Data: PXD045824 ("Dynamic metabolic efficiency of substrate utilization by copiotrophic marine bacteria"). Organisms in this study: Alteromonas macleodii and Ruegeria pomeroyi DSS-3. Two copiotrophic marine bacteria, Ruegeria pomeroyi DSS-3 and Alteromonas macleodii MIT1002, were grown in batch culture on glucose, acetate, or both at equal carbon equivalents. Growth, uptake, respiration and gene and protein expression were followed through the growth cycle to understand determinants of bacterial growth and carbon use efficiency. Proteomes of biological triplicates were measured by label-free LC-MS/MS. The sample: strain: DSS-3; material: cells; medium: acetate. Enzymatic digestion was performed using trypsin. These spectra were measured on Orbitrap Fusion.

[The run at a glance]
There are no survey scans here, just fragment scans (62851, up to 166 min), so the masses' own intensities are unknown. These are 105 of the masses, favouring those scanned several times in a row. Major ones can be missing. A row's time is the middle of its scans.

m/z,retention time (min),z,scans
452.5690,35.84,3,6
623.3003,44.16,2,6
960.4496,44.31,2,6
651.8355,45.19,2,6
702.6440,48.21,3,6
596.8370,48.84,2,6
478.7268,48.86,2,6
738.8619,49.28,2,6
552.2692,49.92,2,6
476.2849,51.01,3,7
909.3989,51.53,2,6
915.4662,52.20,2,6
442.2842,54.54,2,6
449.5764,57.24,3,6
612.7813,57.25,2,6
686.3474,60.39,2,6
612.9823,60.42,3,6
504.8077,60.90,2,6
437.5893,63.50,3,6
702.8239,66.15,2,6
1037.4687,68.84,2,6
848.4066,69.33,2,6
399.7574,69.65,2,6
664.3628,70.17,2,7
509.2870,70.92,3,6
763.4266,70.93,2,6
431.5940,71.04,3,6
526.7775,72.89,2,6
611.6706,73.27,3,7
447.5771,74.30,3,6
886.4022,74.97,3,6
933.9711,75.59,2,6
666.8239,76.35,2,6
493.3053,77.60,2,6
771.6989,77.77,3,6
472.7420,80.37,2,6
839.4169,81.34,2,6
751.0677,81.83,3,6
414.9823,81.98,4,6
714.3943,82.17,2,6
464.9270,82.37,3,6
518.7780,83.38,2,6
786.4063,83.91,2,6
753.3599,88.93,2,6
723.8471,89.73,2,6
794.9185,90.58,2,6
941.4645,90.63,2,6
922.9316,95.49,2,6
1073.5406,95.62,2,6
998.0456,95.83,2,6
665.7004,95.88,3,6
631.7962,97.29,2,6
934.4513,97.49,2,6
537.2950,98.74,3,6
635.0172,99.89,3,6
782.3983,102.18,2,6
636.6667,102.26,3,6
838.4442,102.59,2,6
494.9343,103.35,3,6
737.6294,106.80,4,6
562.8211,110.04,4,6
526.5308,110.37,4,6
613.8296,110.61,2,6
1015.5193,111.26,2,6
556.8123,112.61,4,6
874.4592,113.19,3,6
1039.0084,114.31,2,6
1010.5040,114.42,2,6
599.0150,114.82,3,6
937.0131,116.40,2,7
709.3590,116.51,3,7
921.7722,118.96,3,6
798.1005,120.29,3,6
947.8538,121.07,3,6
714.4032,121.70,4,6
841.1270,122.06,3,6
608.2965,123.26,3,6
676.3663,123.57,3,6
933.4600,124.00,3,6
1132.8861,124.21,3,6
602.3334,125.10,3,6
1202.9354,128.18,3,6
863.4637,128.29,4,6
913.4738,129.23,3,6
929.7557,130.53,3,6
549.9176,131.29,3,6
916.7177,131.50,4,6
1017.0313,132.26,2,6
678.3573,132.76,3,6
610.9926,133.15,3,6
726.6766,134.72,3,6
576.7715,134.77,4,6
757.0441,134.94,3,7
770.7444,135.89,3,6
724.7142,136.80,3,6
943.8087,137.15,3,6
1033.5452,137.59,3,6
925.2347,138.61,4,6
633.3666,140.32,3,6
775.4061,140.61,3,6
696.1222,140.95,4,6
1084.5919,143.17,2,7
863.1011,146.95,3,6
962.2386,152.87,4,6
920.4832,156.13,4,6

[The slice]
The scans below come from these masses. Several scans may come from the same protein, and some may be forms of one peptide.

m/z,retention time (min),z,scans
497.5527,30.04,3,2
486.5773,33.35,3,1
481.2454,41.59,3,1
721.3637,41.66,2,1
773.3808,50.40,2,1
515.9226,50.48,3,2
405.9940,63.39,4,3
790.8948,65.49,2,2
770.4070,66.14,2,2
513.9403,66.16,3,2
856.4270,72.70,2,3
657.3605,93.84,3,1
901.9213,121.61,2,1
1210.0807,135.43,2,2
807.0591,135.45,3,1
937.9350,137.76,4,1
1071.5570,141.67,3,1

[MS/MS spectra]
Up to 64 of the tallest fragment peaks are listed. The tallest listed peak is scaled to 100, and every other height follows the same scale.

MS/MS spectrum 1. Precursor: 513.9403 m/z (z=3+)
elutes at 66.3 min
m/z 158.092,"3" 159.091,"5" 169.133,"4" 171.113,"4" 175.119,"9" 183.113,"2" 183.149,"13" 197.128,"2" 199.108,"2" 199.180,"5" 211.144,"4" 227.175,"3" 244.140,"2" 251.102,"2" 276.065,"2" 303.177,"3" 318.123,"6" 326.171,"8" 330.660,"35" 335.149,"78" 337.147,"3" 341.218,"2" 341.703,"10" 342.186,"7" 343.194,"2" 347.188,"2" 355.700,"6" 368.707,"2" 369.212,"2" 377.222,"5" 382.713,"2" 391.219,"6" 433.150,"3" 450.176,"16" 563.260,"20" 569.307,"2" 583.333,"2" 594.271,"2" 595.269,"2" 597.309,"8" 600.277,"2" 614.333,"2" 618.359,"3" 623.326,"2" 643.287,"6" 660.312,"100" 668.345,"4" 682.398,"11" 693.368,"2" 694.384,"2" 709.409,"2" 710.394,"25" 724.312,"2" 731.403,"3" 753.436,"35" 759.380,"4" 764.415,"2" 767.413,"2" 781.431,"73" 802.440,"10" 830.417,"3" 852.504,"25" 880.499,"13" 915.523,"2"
Possible identities:
1) ANRPTGLAVPLDC[+57.0215]R (very high)
From: Uncharacterized protein (SPO2964, Q5LP84)
Marked peaks: y1 (175.12), y2 (335.15), y3 (450.18), y4 (563.26), y5 (660.31), y5^2+ (330.66), y6 (759.38), y7 (830.42), b3 (342.19), b6 (597.31), b7 (710.39), b7^2+ (355.70), b8 (781.43), b8^2+ (391.22), b9 (880.50), y2-NH3 (318.12), y3-NH3 (433.15), y5-NH3 (643.29), b7-NH3 (693.37), b7-NH3^2+ (347.19), a2 (158.09), a7 (682.40), a8 (753.44), a9 (852.50), VP-CO internal (169.13), GL internal (171.11), PL-CO internal (183.15), VP internal (197.13), PT internal (199.11), PL internal (211.14), DC[+57.0215] internal (276.07), PLD internal (326.17), GLAV internal (341.22), PTGL internal (369.21)

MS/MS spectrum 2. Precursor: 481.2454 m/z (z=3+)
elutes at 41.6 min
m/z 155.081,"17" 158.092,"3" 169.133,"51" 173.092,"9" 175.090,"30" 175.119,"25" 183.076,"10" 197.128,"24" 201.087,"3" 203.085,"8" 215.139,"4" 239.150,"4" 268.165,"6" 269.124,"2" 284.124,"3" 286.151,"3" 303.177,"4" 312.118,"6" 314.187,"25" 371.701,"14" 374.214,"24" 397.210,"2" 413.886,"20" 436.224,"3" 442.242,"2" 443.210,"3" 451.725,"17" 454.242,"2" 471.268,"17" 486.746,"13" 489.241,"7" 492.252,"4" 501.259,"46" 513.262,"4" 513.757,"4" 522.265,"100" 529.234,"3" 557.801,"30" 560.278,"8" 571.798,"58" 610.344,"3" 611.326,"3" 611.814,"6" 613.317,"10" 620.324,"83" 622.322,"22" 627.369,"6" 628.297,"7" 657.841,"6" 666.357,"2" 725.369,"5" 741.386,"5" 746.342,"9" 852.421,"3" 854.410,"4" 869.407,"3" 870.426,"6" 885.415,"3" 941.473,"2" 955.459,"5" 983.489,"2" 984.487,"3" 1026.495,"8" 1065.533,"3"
Possible identities:
1) AMPVATEDRPAQR (very high)
From: Uncharacterized protein (SPO0300, Q5LX80)
Marked peaks: y1 (175.12), y2 (303.18), y3 (374.21), y4 (471.27), y5 (627.37), y5^2+ (314.19), y6^2+ (371.70), y7^2+ (436.22), y8^2+ (486.75), y9^2+ (522.27), y10^2+ (571.80), y11^2+ (620.32), y11^3+ (413.89), b2 (203.09), y1-NH3 (158.09), y2-NH3 (286.15), y4-NH3 (454.24), y5-NH3 (610.34), y6-NH3 (725.37), y7-NH3 (854.41), y8-NH3 (955.46), y9-NH3 (1026.50), y9-H2O^2+ (513.26), y11-H2O^2+ (611.33), y11-NH3^2+ (611.81), a2 (175.09), AT-H2O internal (155.08), PV-CO internal (169.13), AT internal (173.09), PV internal (197.13), PVA internal (268.17)
Likely interfering peptide: EAEIVRGEADAQR, 3+, precursor 481.91. Ions: b2 (201.09), b4 (443.21), y4 (489.24), y5 (560.28), y7 (746.34)

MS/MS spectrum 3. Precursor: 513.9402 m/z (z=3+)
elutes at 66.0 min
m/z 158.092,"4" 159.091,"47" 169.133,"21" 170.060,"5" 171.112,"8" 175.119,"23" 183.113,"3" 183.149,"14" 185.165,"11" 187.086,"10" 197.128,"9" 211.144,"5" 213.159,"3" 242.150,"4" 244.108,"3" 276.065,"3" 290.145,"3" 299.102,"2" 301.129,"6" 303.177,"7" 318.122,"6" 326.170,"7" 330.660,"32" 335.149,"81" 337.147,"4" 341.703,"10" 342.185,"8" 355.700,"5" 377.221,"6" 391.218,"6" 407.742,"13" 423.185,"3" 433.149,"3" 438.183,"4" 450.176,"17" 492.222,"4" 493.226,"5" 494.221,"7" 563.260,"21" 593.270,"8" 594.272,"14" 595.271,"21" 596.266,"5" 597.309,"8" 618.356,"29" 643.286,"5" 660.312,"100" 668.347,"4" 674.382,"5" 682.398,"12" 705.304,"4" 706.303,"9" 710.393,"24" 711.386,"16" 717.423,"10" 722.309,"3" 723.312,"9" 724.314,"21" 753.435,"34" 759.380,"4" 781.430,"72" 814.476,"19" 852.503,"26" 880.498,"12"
The same precursor as scan 1 and at about the same time. Recurring here: that scan's b9, y1, y2, y3, y4, y5, y5^2+ and y6.
Possible identities:
1) ANRPTGLAVPLDC[+57.0215]R (very high)
From: Uncharacterized protein (SPO2964, Q5LP84)
Marked peaks: y1 (175.12), y2 (335.15), y3 (450.18), y4 (563.26), y5 (660.31), y5^2+ (330.66), y6 (759.38), b3 (342.19), b6 (597.31), b7 (710.39), b7^2+ (355.70), b8 (781.43), b8^2+ (391.22), b9 (880.50), y2-NH3 (318.12), y3-NH3 (433.15), y5-NH3 (643.29), a2 (158.09), a7 (682.40), a8 (753.44), a9 (852.50), VP-CO internal (169.13), GL internal (171.11), PL-CO internal (183.15), VP internal (197.13), PL internal (211.14), GLA internal (242.15), DC[+57.0215] internal (276.07), PLD internal (326.17)

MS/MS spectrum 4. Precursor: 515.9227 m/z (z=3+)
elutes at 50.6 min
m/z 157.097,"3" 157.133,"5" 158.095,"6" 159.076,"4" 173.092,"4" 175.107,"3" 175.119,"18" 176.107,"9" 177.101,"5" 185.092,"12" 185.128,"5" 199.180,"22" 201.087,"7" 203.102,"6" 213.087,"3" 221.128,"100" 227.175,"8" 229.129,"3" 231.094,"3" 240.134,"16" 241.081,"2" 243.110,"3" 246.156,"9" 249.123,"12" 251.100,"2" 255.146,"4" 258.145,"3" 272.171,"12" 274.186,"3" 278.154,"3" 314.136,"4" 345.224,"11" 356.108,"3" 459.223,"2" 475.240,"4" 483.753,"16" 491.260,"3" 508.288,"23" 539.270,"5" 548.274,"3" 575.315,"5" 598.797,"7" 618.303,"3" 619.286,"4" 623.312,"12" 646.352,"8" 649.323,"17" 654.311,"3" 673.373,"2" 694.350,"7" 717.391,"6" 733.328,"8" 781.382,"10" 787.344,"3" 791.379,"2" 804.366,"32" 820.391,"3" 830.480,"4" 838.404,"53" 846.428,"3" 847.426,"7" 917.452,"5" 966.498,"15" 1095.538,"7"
Possible identities:
1) TFTTEKGSADYVAR (very high)
From: Uncharacterized protein (SPO2964, Q5LP84)
Marked peaks: y1 (175.12), y2 (246.16), y3 (345.22), y4 (508.29), y5 (623.31), y6 (694.35), y7 (781.38), y8 (838.40), y9 (966.50), y9^2+ (483.75), y10 (1095.54), y10^2+ (548.27), y11^2+ (598.80), y12^2+ (649.32), b2 (249.12), y1-NH3 (158.10), y2-NH3 (229.13), y4-NH3 (491.26), y8-H2O (820.39), y9-NH3^2+ (475.24), y10-H2O^2+ (539.27), a2 (221.13), SA internal (159.08), TT-CO internal (175.11), TT-H2O internal (185.09), TT internal (203.10), EK-H2O internal (240.13), EK internal (258.15)
Likely interfering peptide: IIANSMEPR, 2+, precursor 515.77. Ions: b2 (227.18), y2 (272.17), y5 (619.29), y6 (733.33), y7 (804.37), y8 (917.45)

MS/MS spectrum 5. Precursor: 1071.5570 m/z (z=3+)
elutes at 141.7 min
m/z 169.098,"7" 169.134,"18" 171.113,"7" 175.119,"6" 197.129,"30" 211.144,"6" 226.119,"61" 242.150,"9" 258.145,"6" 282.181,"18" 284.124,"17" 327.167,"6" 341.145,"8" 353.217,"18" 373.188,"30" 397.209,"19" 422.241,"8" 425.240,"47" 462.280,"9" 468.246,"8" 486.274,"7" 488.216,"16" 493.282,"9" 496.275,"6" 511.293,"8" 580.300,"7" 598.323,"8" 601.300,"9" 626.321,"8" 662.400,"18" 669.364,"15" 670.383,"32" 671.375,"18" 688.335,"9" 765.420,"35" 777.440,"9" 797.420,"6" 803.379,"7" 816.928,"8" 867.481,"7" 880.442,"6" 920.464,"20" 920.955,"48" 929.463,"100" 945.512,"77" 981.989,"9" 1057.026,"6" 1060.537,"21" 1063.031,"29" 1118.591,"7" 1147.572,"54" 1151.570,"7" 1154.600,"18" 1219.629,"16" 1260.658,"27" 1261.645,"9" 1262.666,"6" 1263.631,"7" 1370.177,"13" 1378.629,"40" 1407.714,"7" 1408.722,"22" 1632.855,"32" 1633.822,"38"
Possible identities:
1) GTVSLASADPLAAPVIDPQFLSDPADLSALMK at M+2 (high)
From: Oxidoreductase, GMC family (SPO0190, Q5LWY0)
Marked peaks: y4 (462.28), y6 (662.40), y9 (945.51), y10 (1060.54), y11 (1147.57), y12 (1260.66), y13 (1407.71), y15 (1632.86), y15^2+ (816.93), y24^2+ (1262.67), b3 (258.15), b13 (1154.60), b4-H2O (327.17), b6-H2O (511.29), b7-H2O (598.32), b8-H2O (669.36), PLA internal (282.18), ADP internal (284.12), DPQ internal (341.15), PQF internal (373.19), ADPL internal (397.21), PVID internal (425.24), PQFL internal (486.27), DPQF internal (488.22), PQFLSD internal (688.34), y13 iso1 (1408.72)

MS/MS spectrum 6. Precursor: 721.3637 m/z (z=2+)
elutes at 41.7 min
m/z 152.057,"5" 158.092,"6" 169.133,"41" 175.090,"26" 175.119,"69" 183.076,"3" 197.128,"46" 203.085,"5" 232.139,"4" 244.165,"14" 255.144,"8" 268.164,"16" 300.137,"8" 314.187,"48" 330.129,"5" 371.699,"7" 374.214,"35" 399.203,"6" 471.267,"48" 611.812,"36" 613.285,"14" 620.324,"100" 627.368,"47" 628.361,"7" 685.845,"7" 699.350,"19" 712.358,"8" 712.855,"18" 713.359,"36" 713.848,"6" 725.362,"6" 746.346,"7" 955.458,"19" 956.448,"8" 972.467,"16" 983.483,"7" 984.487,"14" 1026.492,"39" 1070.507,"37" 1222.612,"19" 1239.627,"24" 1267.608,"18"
The same neutral mass as scan 2, at another charge and at about the same time. The peaks in common include that scan's b2, y1, y3, y4, y5, y6^2+ and y11^2+.
Possible identities:
1) AMPVATEDRPAQR (very high)
From: Uncharacterized protein (SPO0300, Q5LX80)
Marked peaks: y1 (175.12), y3 (374.21), y4 (471.27), y5 (627.37), y6^2+ (371.70), y11^2+ (620.32), y12^2+ (685.85), b2 (203.09), b3 (300.14), b4 (399.20), b12 (1267.61), y1-NH3 (158.09), y6-NH3 (725.36), y8-NH3 (955.46), y9-NH3 (1026.49), y11-NH3 (1222.61), y11-NH3^2+ (611.81), a2 (175.09), parent-H2O^2+ (712.36), parent-NH3^2+ (712.86), PV-CO internal (169.13), PV internal (197.13), PVA internal (268.16), PVATED internal (613.29)

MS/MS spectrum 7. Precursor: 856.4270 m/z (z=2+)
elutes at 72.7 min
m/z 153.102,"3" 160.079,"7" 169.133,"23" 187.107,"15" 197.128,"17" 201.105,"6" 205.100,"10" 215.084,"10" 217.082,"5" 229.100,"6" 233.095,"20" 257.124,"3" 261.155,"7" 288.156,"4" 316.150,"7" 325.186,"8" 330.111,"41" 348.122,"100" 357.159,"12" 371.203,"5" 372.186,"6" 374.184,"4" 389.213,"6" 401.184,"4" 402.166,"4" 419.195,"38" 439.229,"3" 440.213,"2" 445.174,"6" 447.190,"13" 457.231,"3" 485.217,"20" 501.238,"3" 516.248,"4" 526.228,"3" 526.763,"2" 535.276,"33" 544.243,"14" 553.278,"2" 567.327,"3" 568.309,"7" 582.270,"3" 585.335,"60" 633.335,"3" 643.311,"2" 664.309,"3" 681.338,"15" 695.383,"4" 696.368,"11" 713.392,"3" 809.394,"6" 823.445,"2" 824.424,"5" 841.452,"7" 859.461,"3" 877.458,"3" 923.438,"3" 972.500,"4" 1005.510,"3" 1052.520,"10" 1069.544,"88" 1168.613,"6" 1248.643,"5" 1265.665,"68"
Possible identities:
1) MTDVPVPMQQPVQNK (very high)
From: Uncharacterized protein (SPO0300, Q5LX80)
Marked peaks: y2 (261.16), y3 (389.21), y5 (585.34), y6 (713.39), y7 (841.45), y8 (972.50), y9 (1069.54), y9^2+ (535.28), y10 (1168.61), y11 (1265.67), y11^2+ (633.34), b2 (233.10), b3 (348.12), b4 (447.19), b5 (544.24), b6 (643.31), y3-H2O (371.20), y3-NH3 (372.19), y5-NH3 (568.31), y6-NH3 (696.37), y7-NH3 (824.42), y9-NH3 (1052.52), y9-NH3^2+ (526.76), y11-NH3 (1248.64), b2-H2O (215.08), b3-H2O (330.11), b5-H2O (526.23), a2 (205.10), a4 (419.20), a5 (516.25), VP-CO internal (169.13), VP internal (197.13), PM-CO internal (201.11), TD internal (217.08), PM internal (229.10), QQ internal (257.12), TDV internal (316.15), QPV internal (325.19), PMQ internal (357.16), PVQN internal (439.23), PMQQ internal (485.22), PVPMQ internal (553.28), PMQQP internal (582.27), PVPMQQ internal (681.34)

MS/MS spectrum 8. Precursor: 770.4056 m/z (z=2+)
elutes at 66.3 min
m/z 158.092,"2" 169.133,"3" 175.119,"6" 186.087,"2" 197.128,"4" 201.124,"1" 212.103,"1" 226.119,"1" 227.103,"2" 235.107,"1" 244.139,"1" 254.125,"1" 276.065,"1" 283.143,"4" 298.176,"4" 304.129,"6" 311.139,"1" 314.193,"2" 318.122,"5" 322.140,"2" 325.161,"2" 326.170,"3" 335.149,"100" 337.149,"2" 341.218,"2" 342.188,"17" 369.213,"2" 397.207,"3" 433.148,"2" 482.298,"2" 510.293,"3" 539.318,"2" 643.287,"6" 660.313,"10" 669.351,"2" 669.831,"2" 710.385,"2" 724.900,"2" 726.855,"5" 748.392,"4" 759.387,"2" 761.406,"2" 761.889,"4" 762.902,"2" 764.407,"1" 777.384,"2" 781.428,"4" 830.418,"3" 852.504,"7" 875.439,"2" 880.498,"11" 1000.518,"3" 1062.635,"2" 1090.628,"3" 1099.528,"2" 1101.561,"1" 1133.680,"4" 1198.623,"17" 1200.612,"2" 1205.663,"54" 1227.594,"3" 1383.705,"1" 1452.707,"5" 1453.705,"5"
The same neutral mass as scan 3, at another charge and at about the same time. Recurring here: scan 3's b3, b8, b9, y1, y2, y5 and y6.
Possible identities:
1) ANRPTGLAVPLDC[+57.0215]R (very high)
From: Uncharacterized protein (SPO2964, Q5LP84)
Marked peaks: y1 (175.12), y2 (335.15), y5 (660.31), y6 (759.39), y7 (830.42), y9 (1000.52), y10 (1101.56), y11 (1198.62), b2 (186.09), b3 (342.19), b8 (781.43), b9 (880.50), b11 (1090.63), b12 (1205.66), y2-NH3 (318.12), y3-NH3 (433.15), y5-NH3 (643.29), y12-NH3^2+ (669.35), b3-NH3 (325.16), b8-NH3 (764.41), a2 (158.09), a3 (314.19), a9 (852.50), a11 (1062.64), parent-H2O^2+ (761.41), parent-NH3^2+ (761.89), VP-CO internal (169.13), VP internal (197.13), DC[+57.0215] internal (276.07), PLD internal (326.17), GLAV internal (341.22), PTGL internal (369.21), PTGLAV internal (539.32)

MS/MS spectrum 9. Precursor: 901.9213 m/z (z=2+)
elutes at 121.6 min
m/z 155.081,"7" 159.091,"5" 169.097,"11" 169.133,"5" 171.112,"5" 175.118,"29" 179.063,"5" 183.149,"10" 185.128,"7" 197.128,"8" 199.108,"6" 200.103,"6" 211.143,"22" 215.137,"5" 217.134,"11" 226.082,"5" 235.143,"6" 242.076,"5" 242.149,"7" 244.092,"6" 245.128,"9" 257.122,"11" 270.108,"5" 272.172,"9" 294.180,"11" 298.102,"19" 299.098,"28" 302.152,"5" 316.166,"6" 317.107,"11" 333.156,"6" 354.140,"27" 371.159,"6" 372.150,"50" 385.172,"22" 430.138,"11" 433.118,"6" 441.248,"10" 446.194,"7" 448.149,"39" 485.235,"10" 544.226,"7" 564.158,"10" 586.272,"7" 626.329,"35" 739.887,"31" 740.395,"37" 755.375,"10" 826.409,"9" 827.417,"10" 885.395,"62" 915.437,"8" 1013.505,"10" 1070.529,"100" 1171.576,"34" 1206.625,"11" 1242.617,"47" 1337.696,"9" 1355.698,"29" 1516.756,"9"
Possible identities:
1) DGSGMIATPFAEGGAFFK (very high)
From: Oxidoreductase, GMC family (SPO0190, Q5LWY0)
Marked peaks: y2 (294.18), y3 (441.25), y6 (626.33), y7 (755.38), y8 (826.41), y10 (1070.53), y11 (1171.58), y12 (1242.62), y13 (1355.70), b4 (317.11), b5 (448.15), y13-H2O (1337.70), b3-H2O (242.08), b4-H2O (299.10), b5-H2O (430.14), TP-CO internal (171.11), IA internal (185.13), TP internal (199.11), PF-CO internal (217.13), EGG-H2O internal (226.08), EGG internal (244.09), PF internal (245.13), GMI internal (302.15), MIA internal (316.17), GGAF internal (333.16), y8 iso1 (827.42)

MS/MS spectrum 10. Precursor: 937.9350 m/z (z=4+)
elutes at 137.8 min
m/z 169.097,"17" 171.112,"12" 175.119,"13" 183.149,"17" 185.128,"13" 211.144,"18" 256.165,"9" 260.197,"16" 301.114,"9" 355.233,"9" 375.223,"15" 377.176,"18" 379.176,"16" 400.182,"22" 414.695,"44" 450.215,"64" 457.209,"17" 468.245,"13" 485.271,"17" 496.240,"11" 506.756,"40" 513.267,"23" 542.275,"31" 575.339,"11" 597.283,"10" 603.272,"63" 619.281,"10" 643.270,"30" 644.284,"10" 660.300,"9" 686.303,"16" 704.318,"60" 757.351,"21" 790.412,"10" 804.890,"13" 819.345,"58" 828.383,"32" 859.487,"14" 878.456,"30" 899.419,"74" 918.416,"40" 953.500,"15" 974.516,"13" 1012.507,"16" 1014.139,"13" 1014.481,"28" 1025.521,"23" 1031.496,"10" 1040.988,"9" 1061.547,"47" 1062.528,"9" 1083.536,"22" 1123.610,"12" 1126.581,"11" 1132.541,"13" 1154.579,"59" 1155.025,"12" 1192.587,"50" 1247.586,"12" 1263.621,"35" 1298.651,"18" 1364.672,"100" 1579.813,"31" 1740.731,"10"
Possible identities:
1) REEAEAAAALAAPIMDADIVDDDFDTLVDTPESRD at M+1 (high)
From: DNA-directed RNA polymerase subunit beta' (rpoC, Q5LMQ6)
Marked peaks: y3 (377.18), y5 (603.27), y6 (704.32), y7 (819.35), y8 (918.42), y9 (1031.50), y10 (1132.54), y11 (1247.59), b6 (686.30), b7 (757.35), b7^2+ (379.18), b8 (828.38), b8^2+ (414.70), b9 (899.42), b9^2+ (450.22), b10 (1012.51), b10^2+ (506.76), b11 (1083.54), b11^2+ (542.28), b12 (1154.58), b21^2+ (1062.53), y9-NH3 (1014.48), a12 (1126.58), AP internal (169.10), PI-CO internal (183.15), AL internal (185.13), PI internal (211.14), AAL internal (256.17), PIMD internal (457.21), PIMDAD internal (643.27)

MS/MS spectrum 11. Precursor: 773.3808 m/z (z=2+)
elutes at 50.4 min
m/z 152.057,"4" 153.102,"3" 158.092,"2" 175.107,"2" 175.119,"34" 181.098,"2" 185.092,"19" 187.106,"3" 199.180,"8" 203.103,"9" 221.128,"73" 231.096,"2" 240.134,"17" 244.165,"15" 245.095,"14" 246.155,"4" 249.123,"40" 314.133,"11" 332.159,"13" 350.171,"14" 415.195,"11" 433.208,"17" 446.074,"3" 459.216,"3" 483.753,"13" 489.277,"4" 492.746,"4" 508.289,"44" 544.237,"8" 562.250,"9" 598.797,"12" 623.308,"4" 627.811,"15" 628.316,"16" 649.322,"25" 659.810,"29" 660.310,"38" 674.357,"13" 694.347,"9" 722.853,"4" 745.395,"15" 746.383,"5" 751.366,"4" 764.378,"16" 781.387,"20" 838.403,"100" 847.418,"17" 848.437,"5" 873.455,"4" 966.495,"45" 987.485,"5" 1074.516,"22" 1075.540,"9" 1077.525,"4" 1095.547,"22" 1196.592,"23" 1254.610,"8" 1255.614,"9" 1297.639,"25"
The same neutral mass as scan 4, at another charge and at about the same time. Shared peaks include scan 4's y6, y7, y8, y9, y9^2+, y10, y11^2+ and y12^2+.
Possible identities:
1) TFTTEKGSADYVAR (very high)
From: Uncharacterized protein (SPO2964, Q5LP84)
Marked peaks: y1 (175.12), y2 (246.16), y4 (508.29), y5 (623.31), y6 (694.35), y7 (781.39), y8 (838.40), y9 (966.50), y9^2+ (483.75), y10 (1095.55), y11 (1196.59), y11^2+ (598.80), y12 (1297.64), y12^2+ (649.32), y13^2+ (722.85), b2 (249.12), b3 (350.17), y1-NH3 (158.09), y10-H2O (1077.53), b3-H2O (332.16), b4-H2O (433.21), b5-H2O (562.25), a2 (221.13), parent-H2O^2+ (764.38), TT-CO internal (175.11), TT-H2O internal (185.09), TT internal (203.10), TE internal (231.10)

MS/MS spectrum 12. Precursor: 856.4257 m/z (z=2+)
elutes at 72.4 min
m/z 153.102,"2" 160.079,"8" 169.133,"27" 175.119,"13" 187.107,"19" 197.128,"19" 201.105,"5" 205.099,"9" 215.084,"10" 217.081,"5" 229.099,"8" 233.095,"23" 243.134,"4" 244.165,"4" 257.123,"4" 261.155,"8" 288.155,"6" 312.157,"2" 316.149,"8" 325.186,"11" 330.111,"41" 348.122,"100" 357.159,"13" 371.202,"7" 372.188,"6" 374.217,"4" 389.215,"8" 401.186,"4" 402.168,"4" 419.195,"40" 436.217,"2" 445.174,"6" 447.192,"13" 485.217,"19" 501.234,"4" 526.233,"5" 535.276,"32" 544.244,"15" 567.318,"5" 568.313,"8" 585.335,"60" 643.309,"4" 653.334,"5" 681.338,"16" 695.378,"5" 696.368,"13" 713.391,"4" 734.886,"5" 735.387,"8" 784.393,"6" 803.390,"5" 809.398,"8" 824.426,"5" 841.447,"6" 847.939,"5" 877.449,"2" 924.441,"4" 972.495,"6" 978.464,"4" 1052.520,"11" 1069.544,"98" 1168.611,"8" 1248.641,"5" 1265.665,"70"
The same precursor as scan 7 and at about the same time. Shared peaks include scan 7's y5, y6, y7, y8, y9, y9^2+, y10 and y11.
Possible identities:
1) MTDVPVPMQQPVQNK (very high)
From: Uncharacterized protein (SPO0300, Q5LX80)
Marked peaks: y2 (261.16), y3 (389.22), y5 (585.34), y6 (713.39), y7 (841.45), y8 (972.50), y9 (1069.54), y9^2+ (535.28), y10 (1168.61), y11 (1265.67), b2 (233.10), b3 (348.12), b4 (447.19), b5 (544.24), b6 (643.31), y3-H2O (371.20), y3-NH3 (372.19), y5-NH3 (568.31), y6-NH3 (696.37), y7-NH3 (824.43), y9-NH3 (1052.52), y11-NH3 (1248.64), b2-H2O (215.08), b3-H2O (330.11), b5-H2O (526.23), a2 (205.10), a4 (419.20), VP-CO internal (169.13), VP internal (197.13), PM-CO internal (201.11), TD internal (217.08), PM internal (229.10), QQ internal (257.12), DVP internal (312.16), TDV internal (316.15), QPV internal (325.19), PMQ internal (357.16), PMQQ internal (485.22), PVPMQQ internal (681.34)

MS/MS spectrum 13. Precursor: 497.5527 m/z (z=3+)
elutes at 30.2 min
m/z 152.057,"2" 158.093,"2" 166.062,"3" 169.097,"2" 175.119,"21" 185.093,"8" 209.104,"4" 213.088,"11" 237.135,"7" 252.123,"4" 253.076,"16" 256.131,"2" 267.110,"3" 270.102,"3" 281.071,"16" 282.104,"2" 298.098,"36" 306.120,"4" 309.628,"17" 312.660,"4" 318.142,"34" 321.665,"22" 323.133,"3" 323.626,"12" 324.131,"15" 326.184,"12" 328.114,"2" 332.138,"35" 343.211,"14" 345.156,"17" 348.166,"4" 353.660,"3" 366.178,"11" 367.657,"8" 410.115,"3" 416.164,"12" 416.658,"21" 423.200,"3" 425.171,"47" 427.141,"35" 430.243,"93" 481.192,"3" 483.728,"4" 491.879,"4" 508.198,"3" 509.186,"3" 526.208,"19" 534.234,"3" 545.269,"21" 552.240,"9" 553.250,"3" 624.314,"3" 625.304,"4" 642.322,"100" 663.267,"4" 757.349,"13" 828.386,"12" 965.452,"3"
Possible identities:
1) C[+57.0215]HEVHADPDSPAR (very high)
From: Uncharacterized protein (SPO0300, Q5LX80)
Marked peaks: y1 (175.12), y3 (343.21), y4 (430.24), y5 (545.27), y6 (642.32), y6^2+ (321.67), y7 (757.35), y8 (828.39), y9 (965.45), b2 (298.10), b3 (427.14), b4 (526.21), b5 (663.27), b5^2+ (332.14), b6^2+ (367.66), b7^2+ (425.17), y1-NH3 (158.09), y3-NH3 (326.18), y6-H2O (624.31), y6-H2O^2+ (312.66), b4-H2O (508.20), b5-H2O^2+ (323.13), b7-H2O^2+ (416.16), a2 (270.10), parent-NH3^3+ (491.88), PA internal (169.10), SP internal (185.09), HA internal (209.10), DP internal (213.09), VH internal (237.14), SPA internal (256.13), HE internal (267.11), HAD internal (324.13), DPD internal (328.11), HEV-H2O internal (348.17), HEV internal (366.18), VHAD internal (423.20)

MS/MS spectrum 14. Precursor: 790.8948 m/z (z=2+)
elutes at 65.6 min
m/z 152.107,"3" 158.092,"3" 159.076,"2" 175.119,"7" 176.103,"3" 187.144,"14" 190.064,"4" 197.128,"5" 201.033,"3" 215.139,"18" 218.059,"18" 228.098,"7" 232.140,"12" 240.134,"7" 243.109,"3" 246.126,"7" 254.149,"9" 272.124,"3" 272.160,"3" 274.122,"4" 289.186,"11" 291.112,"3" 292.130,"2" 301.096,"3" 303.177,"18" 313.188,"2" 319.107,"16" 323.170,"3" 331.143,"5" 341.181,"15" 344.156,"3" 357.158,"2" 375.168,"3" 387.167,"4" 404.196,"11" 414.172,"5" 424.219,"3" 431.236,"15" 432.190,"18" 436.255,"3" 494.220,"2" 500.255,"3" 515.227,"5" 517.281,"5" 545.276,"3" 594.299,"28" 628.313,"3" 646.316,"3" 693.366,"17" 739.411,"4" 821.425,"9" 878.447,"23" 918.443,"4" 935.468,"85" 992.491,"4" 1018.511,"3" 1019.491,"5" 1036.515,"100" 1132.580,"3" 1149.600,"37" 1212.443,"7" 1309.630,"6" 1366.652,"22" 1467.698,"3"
Possible identities:
1) LTGC[+57.0215]LTGGQVYQAGR (very high)
From: Uncharacterized protein (SPO2964, Q5LP84)
Marked peaks: y1 (175.12), y2 (232.14), y3 (303.18), y4 (431.24), y5 (594.30), y6 (693.37), y7 (821.43), y8 (878.45), y9 (935.47), y10 (1036.52), y11 (1149.60), y12 (1309.63), y13 (1366.65), y14 (1467.70), b2 (215.14), b3 (272.16), b4 (432.19), b5 (545.28), b6 (646.32), y1-NH3 (158.09), y9-NH3 (918.44), y10-H2O (1018.51), y10-NH3 (1019.49), y11-NH3 (1132.58), b2-H2O (197.13), b3-H2O (254.15), b6-H2O (628.31), a2 (187.14), a4 (404.20), a5 (517.28), TG internal (159.08), GC[+57.0215]-CO internal (190.06), GC[+57.0215] internal (218.06), GGQ internal (243.11), C[+57.0215]L-CO internal (246.13), C[+57.0215]L internal (274.12), YQ internal (292.13), TGC[+57.0215]-H2O internal (301.10), TGC[+57.0215] internal (319.11), GC[+57.0215]L internal (331.14), TGGQ internal (344.16), C[+57.0215]LT-H2O internal (357.16), C[+57.0215]LT internal (375.17)

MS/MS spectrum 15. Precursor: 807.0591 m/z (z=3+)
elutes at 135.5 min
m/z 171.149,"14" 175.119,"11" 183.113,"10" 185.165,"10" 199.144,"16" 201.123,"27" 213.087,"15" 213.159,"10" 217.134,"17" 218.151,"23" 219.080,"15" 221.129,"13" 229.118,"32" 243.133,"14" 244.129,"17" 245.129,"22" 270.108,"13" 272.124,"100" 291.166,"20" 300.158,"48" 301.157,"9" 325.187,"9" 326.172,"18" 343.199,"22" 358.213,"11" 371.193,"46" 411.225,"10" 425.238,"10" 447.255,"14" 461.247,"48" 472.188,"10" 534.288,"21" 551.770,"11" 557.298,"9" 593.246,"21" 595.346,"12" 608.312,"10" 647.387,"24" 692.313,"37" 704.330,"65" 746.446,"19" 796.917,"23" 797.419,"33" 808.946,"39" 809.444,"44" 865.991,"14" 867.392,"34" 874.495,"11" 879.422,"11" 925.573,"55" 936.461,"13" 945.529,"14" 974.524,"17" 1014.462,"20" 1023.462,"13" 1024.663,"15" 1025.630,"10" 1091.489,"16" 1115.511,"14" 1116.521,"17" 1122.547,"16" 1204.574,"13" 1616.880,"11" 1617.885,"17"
Possible identities:
1) IEGIGFFDPDIVTFYGADGTGAR at M+1 (very high)
From: Uncharacterized protein (SPO0300, Q5LX80)
Marked peaks: y1 (175.12), y5 (461.25), y8 (704.33), y9 (867.39), y10 (1014.46), y11 (1115.51), b2 (243.13), b3 (300.16), b8 (879.42), b10 (1091.49), b11 (1204.57), PDI internal (326.17), PDIV internal (425.24), y11 iso1 (1116.52)

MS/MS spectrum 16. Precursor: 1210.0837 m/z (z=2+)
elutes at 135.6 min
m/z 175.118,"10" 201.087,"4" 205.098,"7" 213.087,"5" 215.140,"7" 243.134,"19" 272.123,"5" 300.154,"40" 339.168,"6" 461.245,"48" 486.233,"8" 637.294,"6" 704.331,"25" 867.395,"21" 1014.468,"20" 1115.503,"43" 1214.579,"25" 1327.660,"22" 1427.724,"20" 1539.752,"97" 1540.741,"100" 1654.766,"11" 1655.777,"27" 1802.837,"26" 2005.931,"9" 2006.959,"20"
Possible identities:
1) IEGIGFFDPDIVTFYGADGTGAR at M+1 (very high)
From: Uncharacterized protein (SPO0300, Q5LX80)
Marked peaks: y1 (175.12), y5 (461.25), y8 (704.33), y9 (867.40), y10 (1014.47), y11 (1115.50), y12 (1214.58), y13 (1327.66), y15 (1539.75), y16 (1654.77), y19 (2005.93), b2 (243.13), b3 (300.15), a2 (215.14), GF internal (205.10), DP internal (213.09), y16 iso1 (1655.78)

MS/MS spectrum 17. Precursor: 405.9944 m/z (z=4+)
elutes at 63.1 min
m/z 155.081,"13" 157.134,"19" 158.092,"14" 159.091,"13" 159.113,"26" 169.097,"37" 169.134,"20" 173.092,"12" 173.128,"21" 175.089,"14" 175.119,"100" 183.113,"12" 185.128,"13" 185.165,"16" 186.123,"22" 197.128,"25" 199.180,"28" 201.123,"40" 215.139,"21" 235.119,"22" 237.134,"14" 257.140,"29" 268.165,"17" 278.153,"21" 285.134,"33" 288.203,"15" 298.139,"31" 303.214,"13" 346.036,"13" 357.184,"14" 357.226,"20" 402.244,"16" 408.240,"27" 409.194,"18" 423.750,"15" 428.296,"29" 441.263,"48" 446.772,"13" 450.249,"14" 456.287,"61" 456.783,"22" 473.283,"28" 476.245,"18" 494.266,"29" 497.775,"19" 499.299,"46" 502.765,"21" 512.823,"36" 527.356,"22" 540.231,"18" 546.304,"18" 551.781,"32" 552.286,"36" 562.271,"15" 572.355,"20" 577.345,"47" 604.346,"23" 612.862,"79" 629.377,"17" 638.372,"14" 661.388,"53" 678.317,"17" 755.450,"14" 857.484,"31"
Possible identities: none found

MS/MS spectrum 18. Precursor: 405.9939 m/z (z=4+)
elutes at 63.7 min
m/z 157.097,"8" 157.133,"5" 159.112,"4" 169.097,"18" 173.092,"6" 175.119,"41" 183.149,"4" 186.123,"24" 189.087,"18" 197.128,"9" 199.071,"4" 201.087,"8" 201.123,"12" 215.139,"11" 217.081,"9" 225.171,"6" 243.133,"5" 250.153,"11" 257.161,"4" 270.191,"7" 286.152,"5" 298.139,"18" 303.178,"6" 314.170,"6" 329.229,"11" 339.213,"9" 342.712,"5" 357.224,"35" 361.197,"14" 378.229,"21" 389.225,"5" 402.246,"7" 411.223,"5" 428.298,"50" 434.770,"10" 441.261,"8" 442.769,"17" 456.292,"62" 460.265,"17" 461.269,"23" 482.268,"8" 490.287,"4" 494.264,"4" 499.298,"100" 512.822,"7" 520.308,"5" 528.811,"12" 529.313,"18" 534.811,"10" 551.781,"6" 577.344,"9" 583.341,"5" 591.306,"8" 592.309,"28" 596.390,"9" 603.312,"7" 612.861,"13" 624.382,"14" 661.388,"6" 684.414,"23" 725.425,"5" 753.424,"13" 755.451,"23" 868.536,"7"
Possible identities:
1) RLSVPAELAGKPVQR (very high)
From: Uncharacterized protein (SPO2964, Q5LP84)
Marked peaks: y1 (175.12), y2 (303.18), y3 (402.25), y4 (499.30), y4^2+ (250.15), y6 (684.41), y6^2+ (342.71), y7 (755.45), y7^2+ (378.23), y8 (868.54), y8^2+ (434.77), y10^2+ (534.81), y11^2+ (583.34), y11^3+ (389.23), b2 (270.19), b3 (357.22), b4 (456.29), b6 (624.38), b7 (753.42), y2-NH3 (286.15), y4-NH3 (482.27), y9-H2O^2+ (490.29), b3-H2O (339.21), a3 (329.23), a4 (428.30), a6 (596.39), a7 (725.43), PA internal (169.10), AE-CO internal (173.09), GK internal (186.12), VP internal (197.13), AE internal (201.09), LS internal (201.12), EL-CO internal (215.14), EL internal (243.13), AGK internal (257.16), PAE internal (298.14), AEL internal (314.17), PAEL internal (411.22)

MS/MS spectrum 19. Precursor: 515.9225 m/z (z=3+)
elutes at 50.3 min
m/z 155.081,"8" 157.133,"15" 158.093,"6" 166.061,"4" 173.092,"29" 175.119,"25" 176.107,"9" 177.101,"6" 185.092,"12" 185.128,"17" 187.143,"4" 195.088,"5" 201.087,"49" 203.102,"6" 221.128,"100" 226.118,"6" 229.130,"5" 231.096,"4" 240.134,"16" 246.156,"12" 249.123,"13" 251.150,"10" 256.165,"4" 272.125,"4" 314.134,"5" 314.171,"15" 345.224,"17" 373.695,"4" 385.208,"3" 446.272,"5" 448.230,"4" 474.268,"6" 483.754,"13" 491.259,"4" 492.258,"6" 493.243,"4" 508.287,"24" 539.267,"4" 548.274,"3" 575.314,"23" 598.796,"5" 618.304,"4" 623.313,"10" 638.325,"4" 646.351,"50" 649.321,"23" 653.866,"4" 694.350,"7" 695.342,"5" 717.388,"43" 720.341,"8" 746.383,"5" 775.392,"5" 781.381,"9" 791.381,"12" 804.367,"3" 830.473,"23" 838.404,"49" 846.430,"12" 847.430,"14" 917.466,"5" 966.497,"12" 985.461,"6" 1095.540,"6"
The same precursor as scan 4 and at about the same time. Recurring here: scan 4's y7, y8, y9, y9^2+, y10, y10^2+, y11^2+ and y12^2+.
Possible identities:
1) TFTTEKGSADYVAR (very high)
From: Uncharacterized protein (SPO2964, Q5LP84)
Marked peaks: y1 (175.12), y2 (246.16), y3 (345.22), y4 (508.29), y5 (623.31), y6 (694.35), y7 (781.38), y8 (838.40), y9 (966.50), y9^2+ (483.75), y10 (1095.54), y10^2+ (548.27), y11^2+ (598.80), y12^2+ (649.32), b2 (249.12), y1-NH3 (158.09), y2-NH3 (229.13), y4-NH3 (491.26), y10-H2O^2+ (539.27), a2 (221.13), TT-H2O internal (185.09), TT internal (203.10), TE internal (231.10)
Likely interfering peptide: LAAEAEGITR, 2+, precursor 515.78. Ions: b2 (185.13), b3 (256.17), b4 (385.21), y4 (446.27), y5 (575.31), y6 (646.35), y7 (775.39), y8 (846.43), y9 (917.47)

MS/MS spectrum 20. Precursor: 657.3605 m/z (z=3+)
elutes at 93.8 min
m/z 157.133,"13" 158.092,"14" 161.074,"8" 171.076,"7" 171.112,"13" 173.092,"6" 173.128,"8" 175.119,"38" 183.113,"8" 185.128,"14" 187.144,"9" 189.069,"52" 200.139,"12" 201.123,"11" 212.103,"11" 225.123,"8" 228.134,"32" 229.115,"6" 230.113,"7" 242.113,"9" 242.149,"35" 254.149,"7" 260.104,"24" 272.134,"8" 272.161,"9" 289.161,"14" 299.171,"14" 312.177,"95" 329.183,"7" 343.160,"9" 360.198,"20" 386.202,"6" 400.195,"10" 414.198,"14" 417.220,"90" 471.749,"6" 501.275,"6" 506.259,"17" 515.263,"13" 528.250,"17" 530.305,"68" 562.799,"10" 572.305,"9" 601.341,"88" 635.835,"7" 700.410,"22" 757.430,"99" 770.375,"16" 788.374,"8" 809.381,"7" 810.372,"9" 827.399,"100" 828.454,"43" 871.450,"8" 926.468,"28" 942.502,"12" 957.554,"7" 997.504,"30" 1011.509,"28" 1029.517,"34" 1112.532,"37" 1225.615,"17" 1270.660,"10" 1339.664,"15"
Possible identities:
1) LQSEKGDIASLAGVAIGAGGR (very high)
From: Uncharacterized protein (SPO2964, Q5LP84)
Marked peaks: y1 (175.12), y3 (289.16), y4 (360.20), y5 (417.22), y6 (530.31), y7 (601.34), y8 (700.41), y9 (757.43), b2 (242.15), b3 (329.18), b8 (871.45), b9^2+ (471.75), b10 (1029.52), b10^2+ (515.26), b13 (1270.66), b13^2+ (635.84), y1-NH3 (158.09), y3-NH3 (272.13), y5-NH3 (400.20), b2-NH3 (225.12), b10-H2O (1011.51), b10-H2O^2+ (506.26), b11-H2O^2+ (562.80), IA-CO internal (157.13), VA internal (171.11), SL-CO internal (173.13), SL-H2O internal (183.11), IA internal (185.13), SL internal (201.12), AGV internal (228.13), IAS-H2O internal (254.15), IAS internal (272.16), AGVA internal (299.17)
Likely interfering peptide: MGATSALNLDAVGLETDHR, 3+, precursor 657.66. Ions: b2 (189.07), b3 (260.10), y2 (312.18), y4 (528.25), y6 (770.38), y7 (827.40), y8 (926.47), y9 (997.50), y10 (1112.53), y11 (1225.62), y12 (1339.66)

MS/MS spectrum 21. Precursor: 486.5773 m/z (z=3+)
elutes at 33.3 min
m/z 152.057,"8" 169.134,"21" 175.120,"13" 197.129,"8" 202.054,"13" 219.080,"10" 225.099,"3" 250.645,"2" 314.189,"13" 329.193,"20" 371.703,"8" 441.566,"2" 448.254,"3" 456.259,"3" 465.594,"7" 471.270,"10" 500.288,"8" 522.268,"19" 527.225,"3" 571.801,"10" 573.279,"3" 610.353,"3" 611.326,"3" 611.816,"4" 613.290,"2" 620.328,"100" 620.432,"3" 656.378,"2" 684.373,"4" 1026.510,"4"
Relative to scan 2, the neutral mass is about 16.00 Da heavier. Recurring here: scan 2's y1, y4, y5^2+, y6^2+, y9^2+, y10^2+ and y11^2+. Shifted by that mass: scan 2's b2 to 219.08.
Possible identities:
1) AM[+15.9949]PVATEDRPAQR (very high)
From: Uncharacterized protein (SPO0300, Q5LX80)
Marked peaks: y1 (175.12), y4 (471.27), y5^2+ (314.19), y6^2+ (371.70), y9^2+ (522.27), y10^2+ (571.80), y11^2+ (620.33), b2 (219.08), y11-H2O^2+ (611.33), y11-NH3^2+ (611.82), PV-CO internal (169.13), PV internal (197.13)

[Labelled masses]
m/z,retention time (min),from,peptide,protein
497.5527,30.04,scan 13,C[+57.0215]HEVHADPDSPAR,Uncharacterized protein (Q5LX80)
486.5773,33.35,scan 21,AM[+15.9949]PVATEDRPAQR,Uncharacterized protein (Q5LX80)
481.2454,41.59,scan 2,AMPVATEDRPAQR,Uncharacterized protein (Q5LX80)
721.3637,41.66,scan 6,AMPVATEDRPAQR,Uncharacterized protein (Q5LX80)
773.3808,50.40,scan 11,TFTTEKGSADYVAR,Uncharacterized protein (Q5LP84)
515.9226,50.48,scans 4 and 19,TFTTEKGSADYVAR,Uncharacterized protein (Q5LP84)
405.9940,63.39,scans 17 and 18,RLSVPAELAGKPVQR,Uncharacterized protein (Q5LP84)
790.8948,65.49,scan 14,LTGC[+57.0215]LTGGQVYQAGR,Uncharacterized protein (Q5LP84)
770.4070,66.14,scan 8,ANRPTGLAVPLDC[+57.0215]R,Uncharacterized protein (Q5LP84)
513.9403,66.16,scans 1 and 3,ANRPTGLAVPLDC[+57.0215]R,Uncharacterized protein (Q5LP84)
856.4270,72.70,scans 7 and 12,MTDVPVPMQQPVQNK,Uncharacterized protein (Q5LX80)
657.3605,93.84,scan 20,LQSEKGDIASLAGVAIGAGGR,Uncharacterized protein (Q5LP84)
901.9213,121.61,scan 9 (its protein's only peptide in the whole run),DGSGMIATPFAEGGAFFK,"Oxidoreductase, GMC family (Q5LWY0) (rests on one peptide)"
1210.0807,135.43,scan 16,IEGIGFFDPDIVTFYGADGTGAR at M+1,Uncharacterized protein (Q5LX80)
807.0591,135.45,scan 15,IEGIGFFDPDIVTFYGADGTGAR at M+1,Uncharacterized protein (Q5LX80)
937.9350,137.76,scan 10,REEAEAAAALAAPIMDADIVDDDFDTLVDTPESRD at M+1,rpoC
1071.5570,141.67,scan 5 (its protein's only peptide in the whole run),GTVSLASADPLAAPVIDPQFLSDPADLSALMK at M+2,"Oxidoreductase, GMC family (Q5LWY0) (rests on one peptide)"

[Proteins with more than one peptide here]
- Scans 1, 3, 4, 8, 11, 14, 18, 19 and 20: 5 peptides of Uncharacterized protein (SPO2964, Q5LP84). These scans cover residues 84-133 and 188-216 of its 216 residues.
- Scans 2, 6, 7, 12, 13, 15, 16 and 21: 4 peptides of Uncharacterized protein (SPO0300, Q5LX80). These scans cover residues 21-48, 89-111 and 127-139 of its 151 residues.
- Scans 5 and 9: 2 peptides of Oxidoreductase, GMC family (SPO0190, Q5LWY0). These scans cover residues 334-351 and 396-427 of its 537 residues.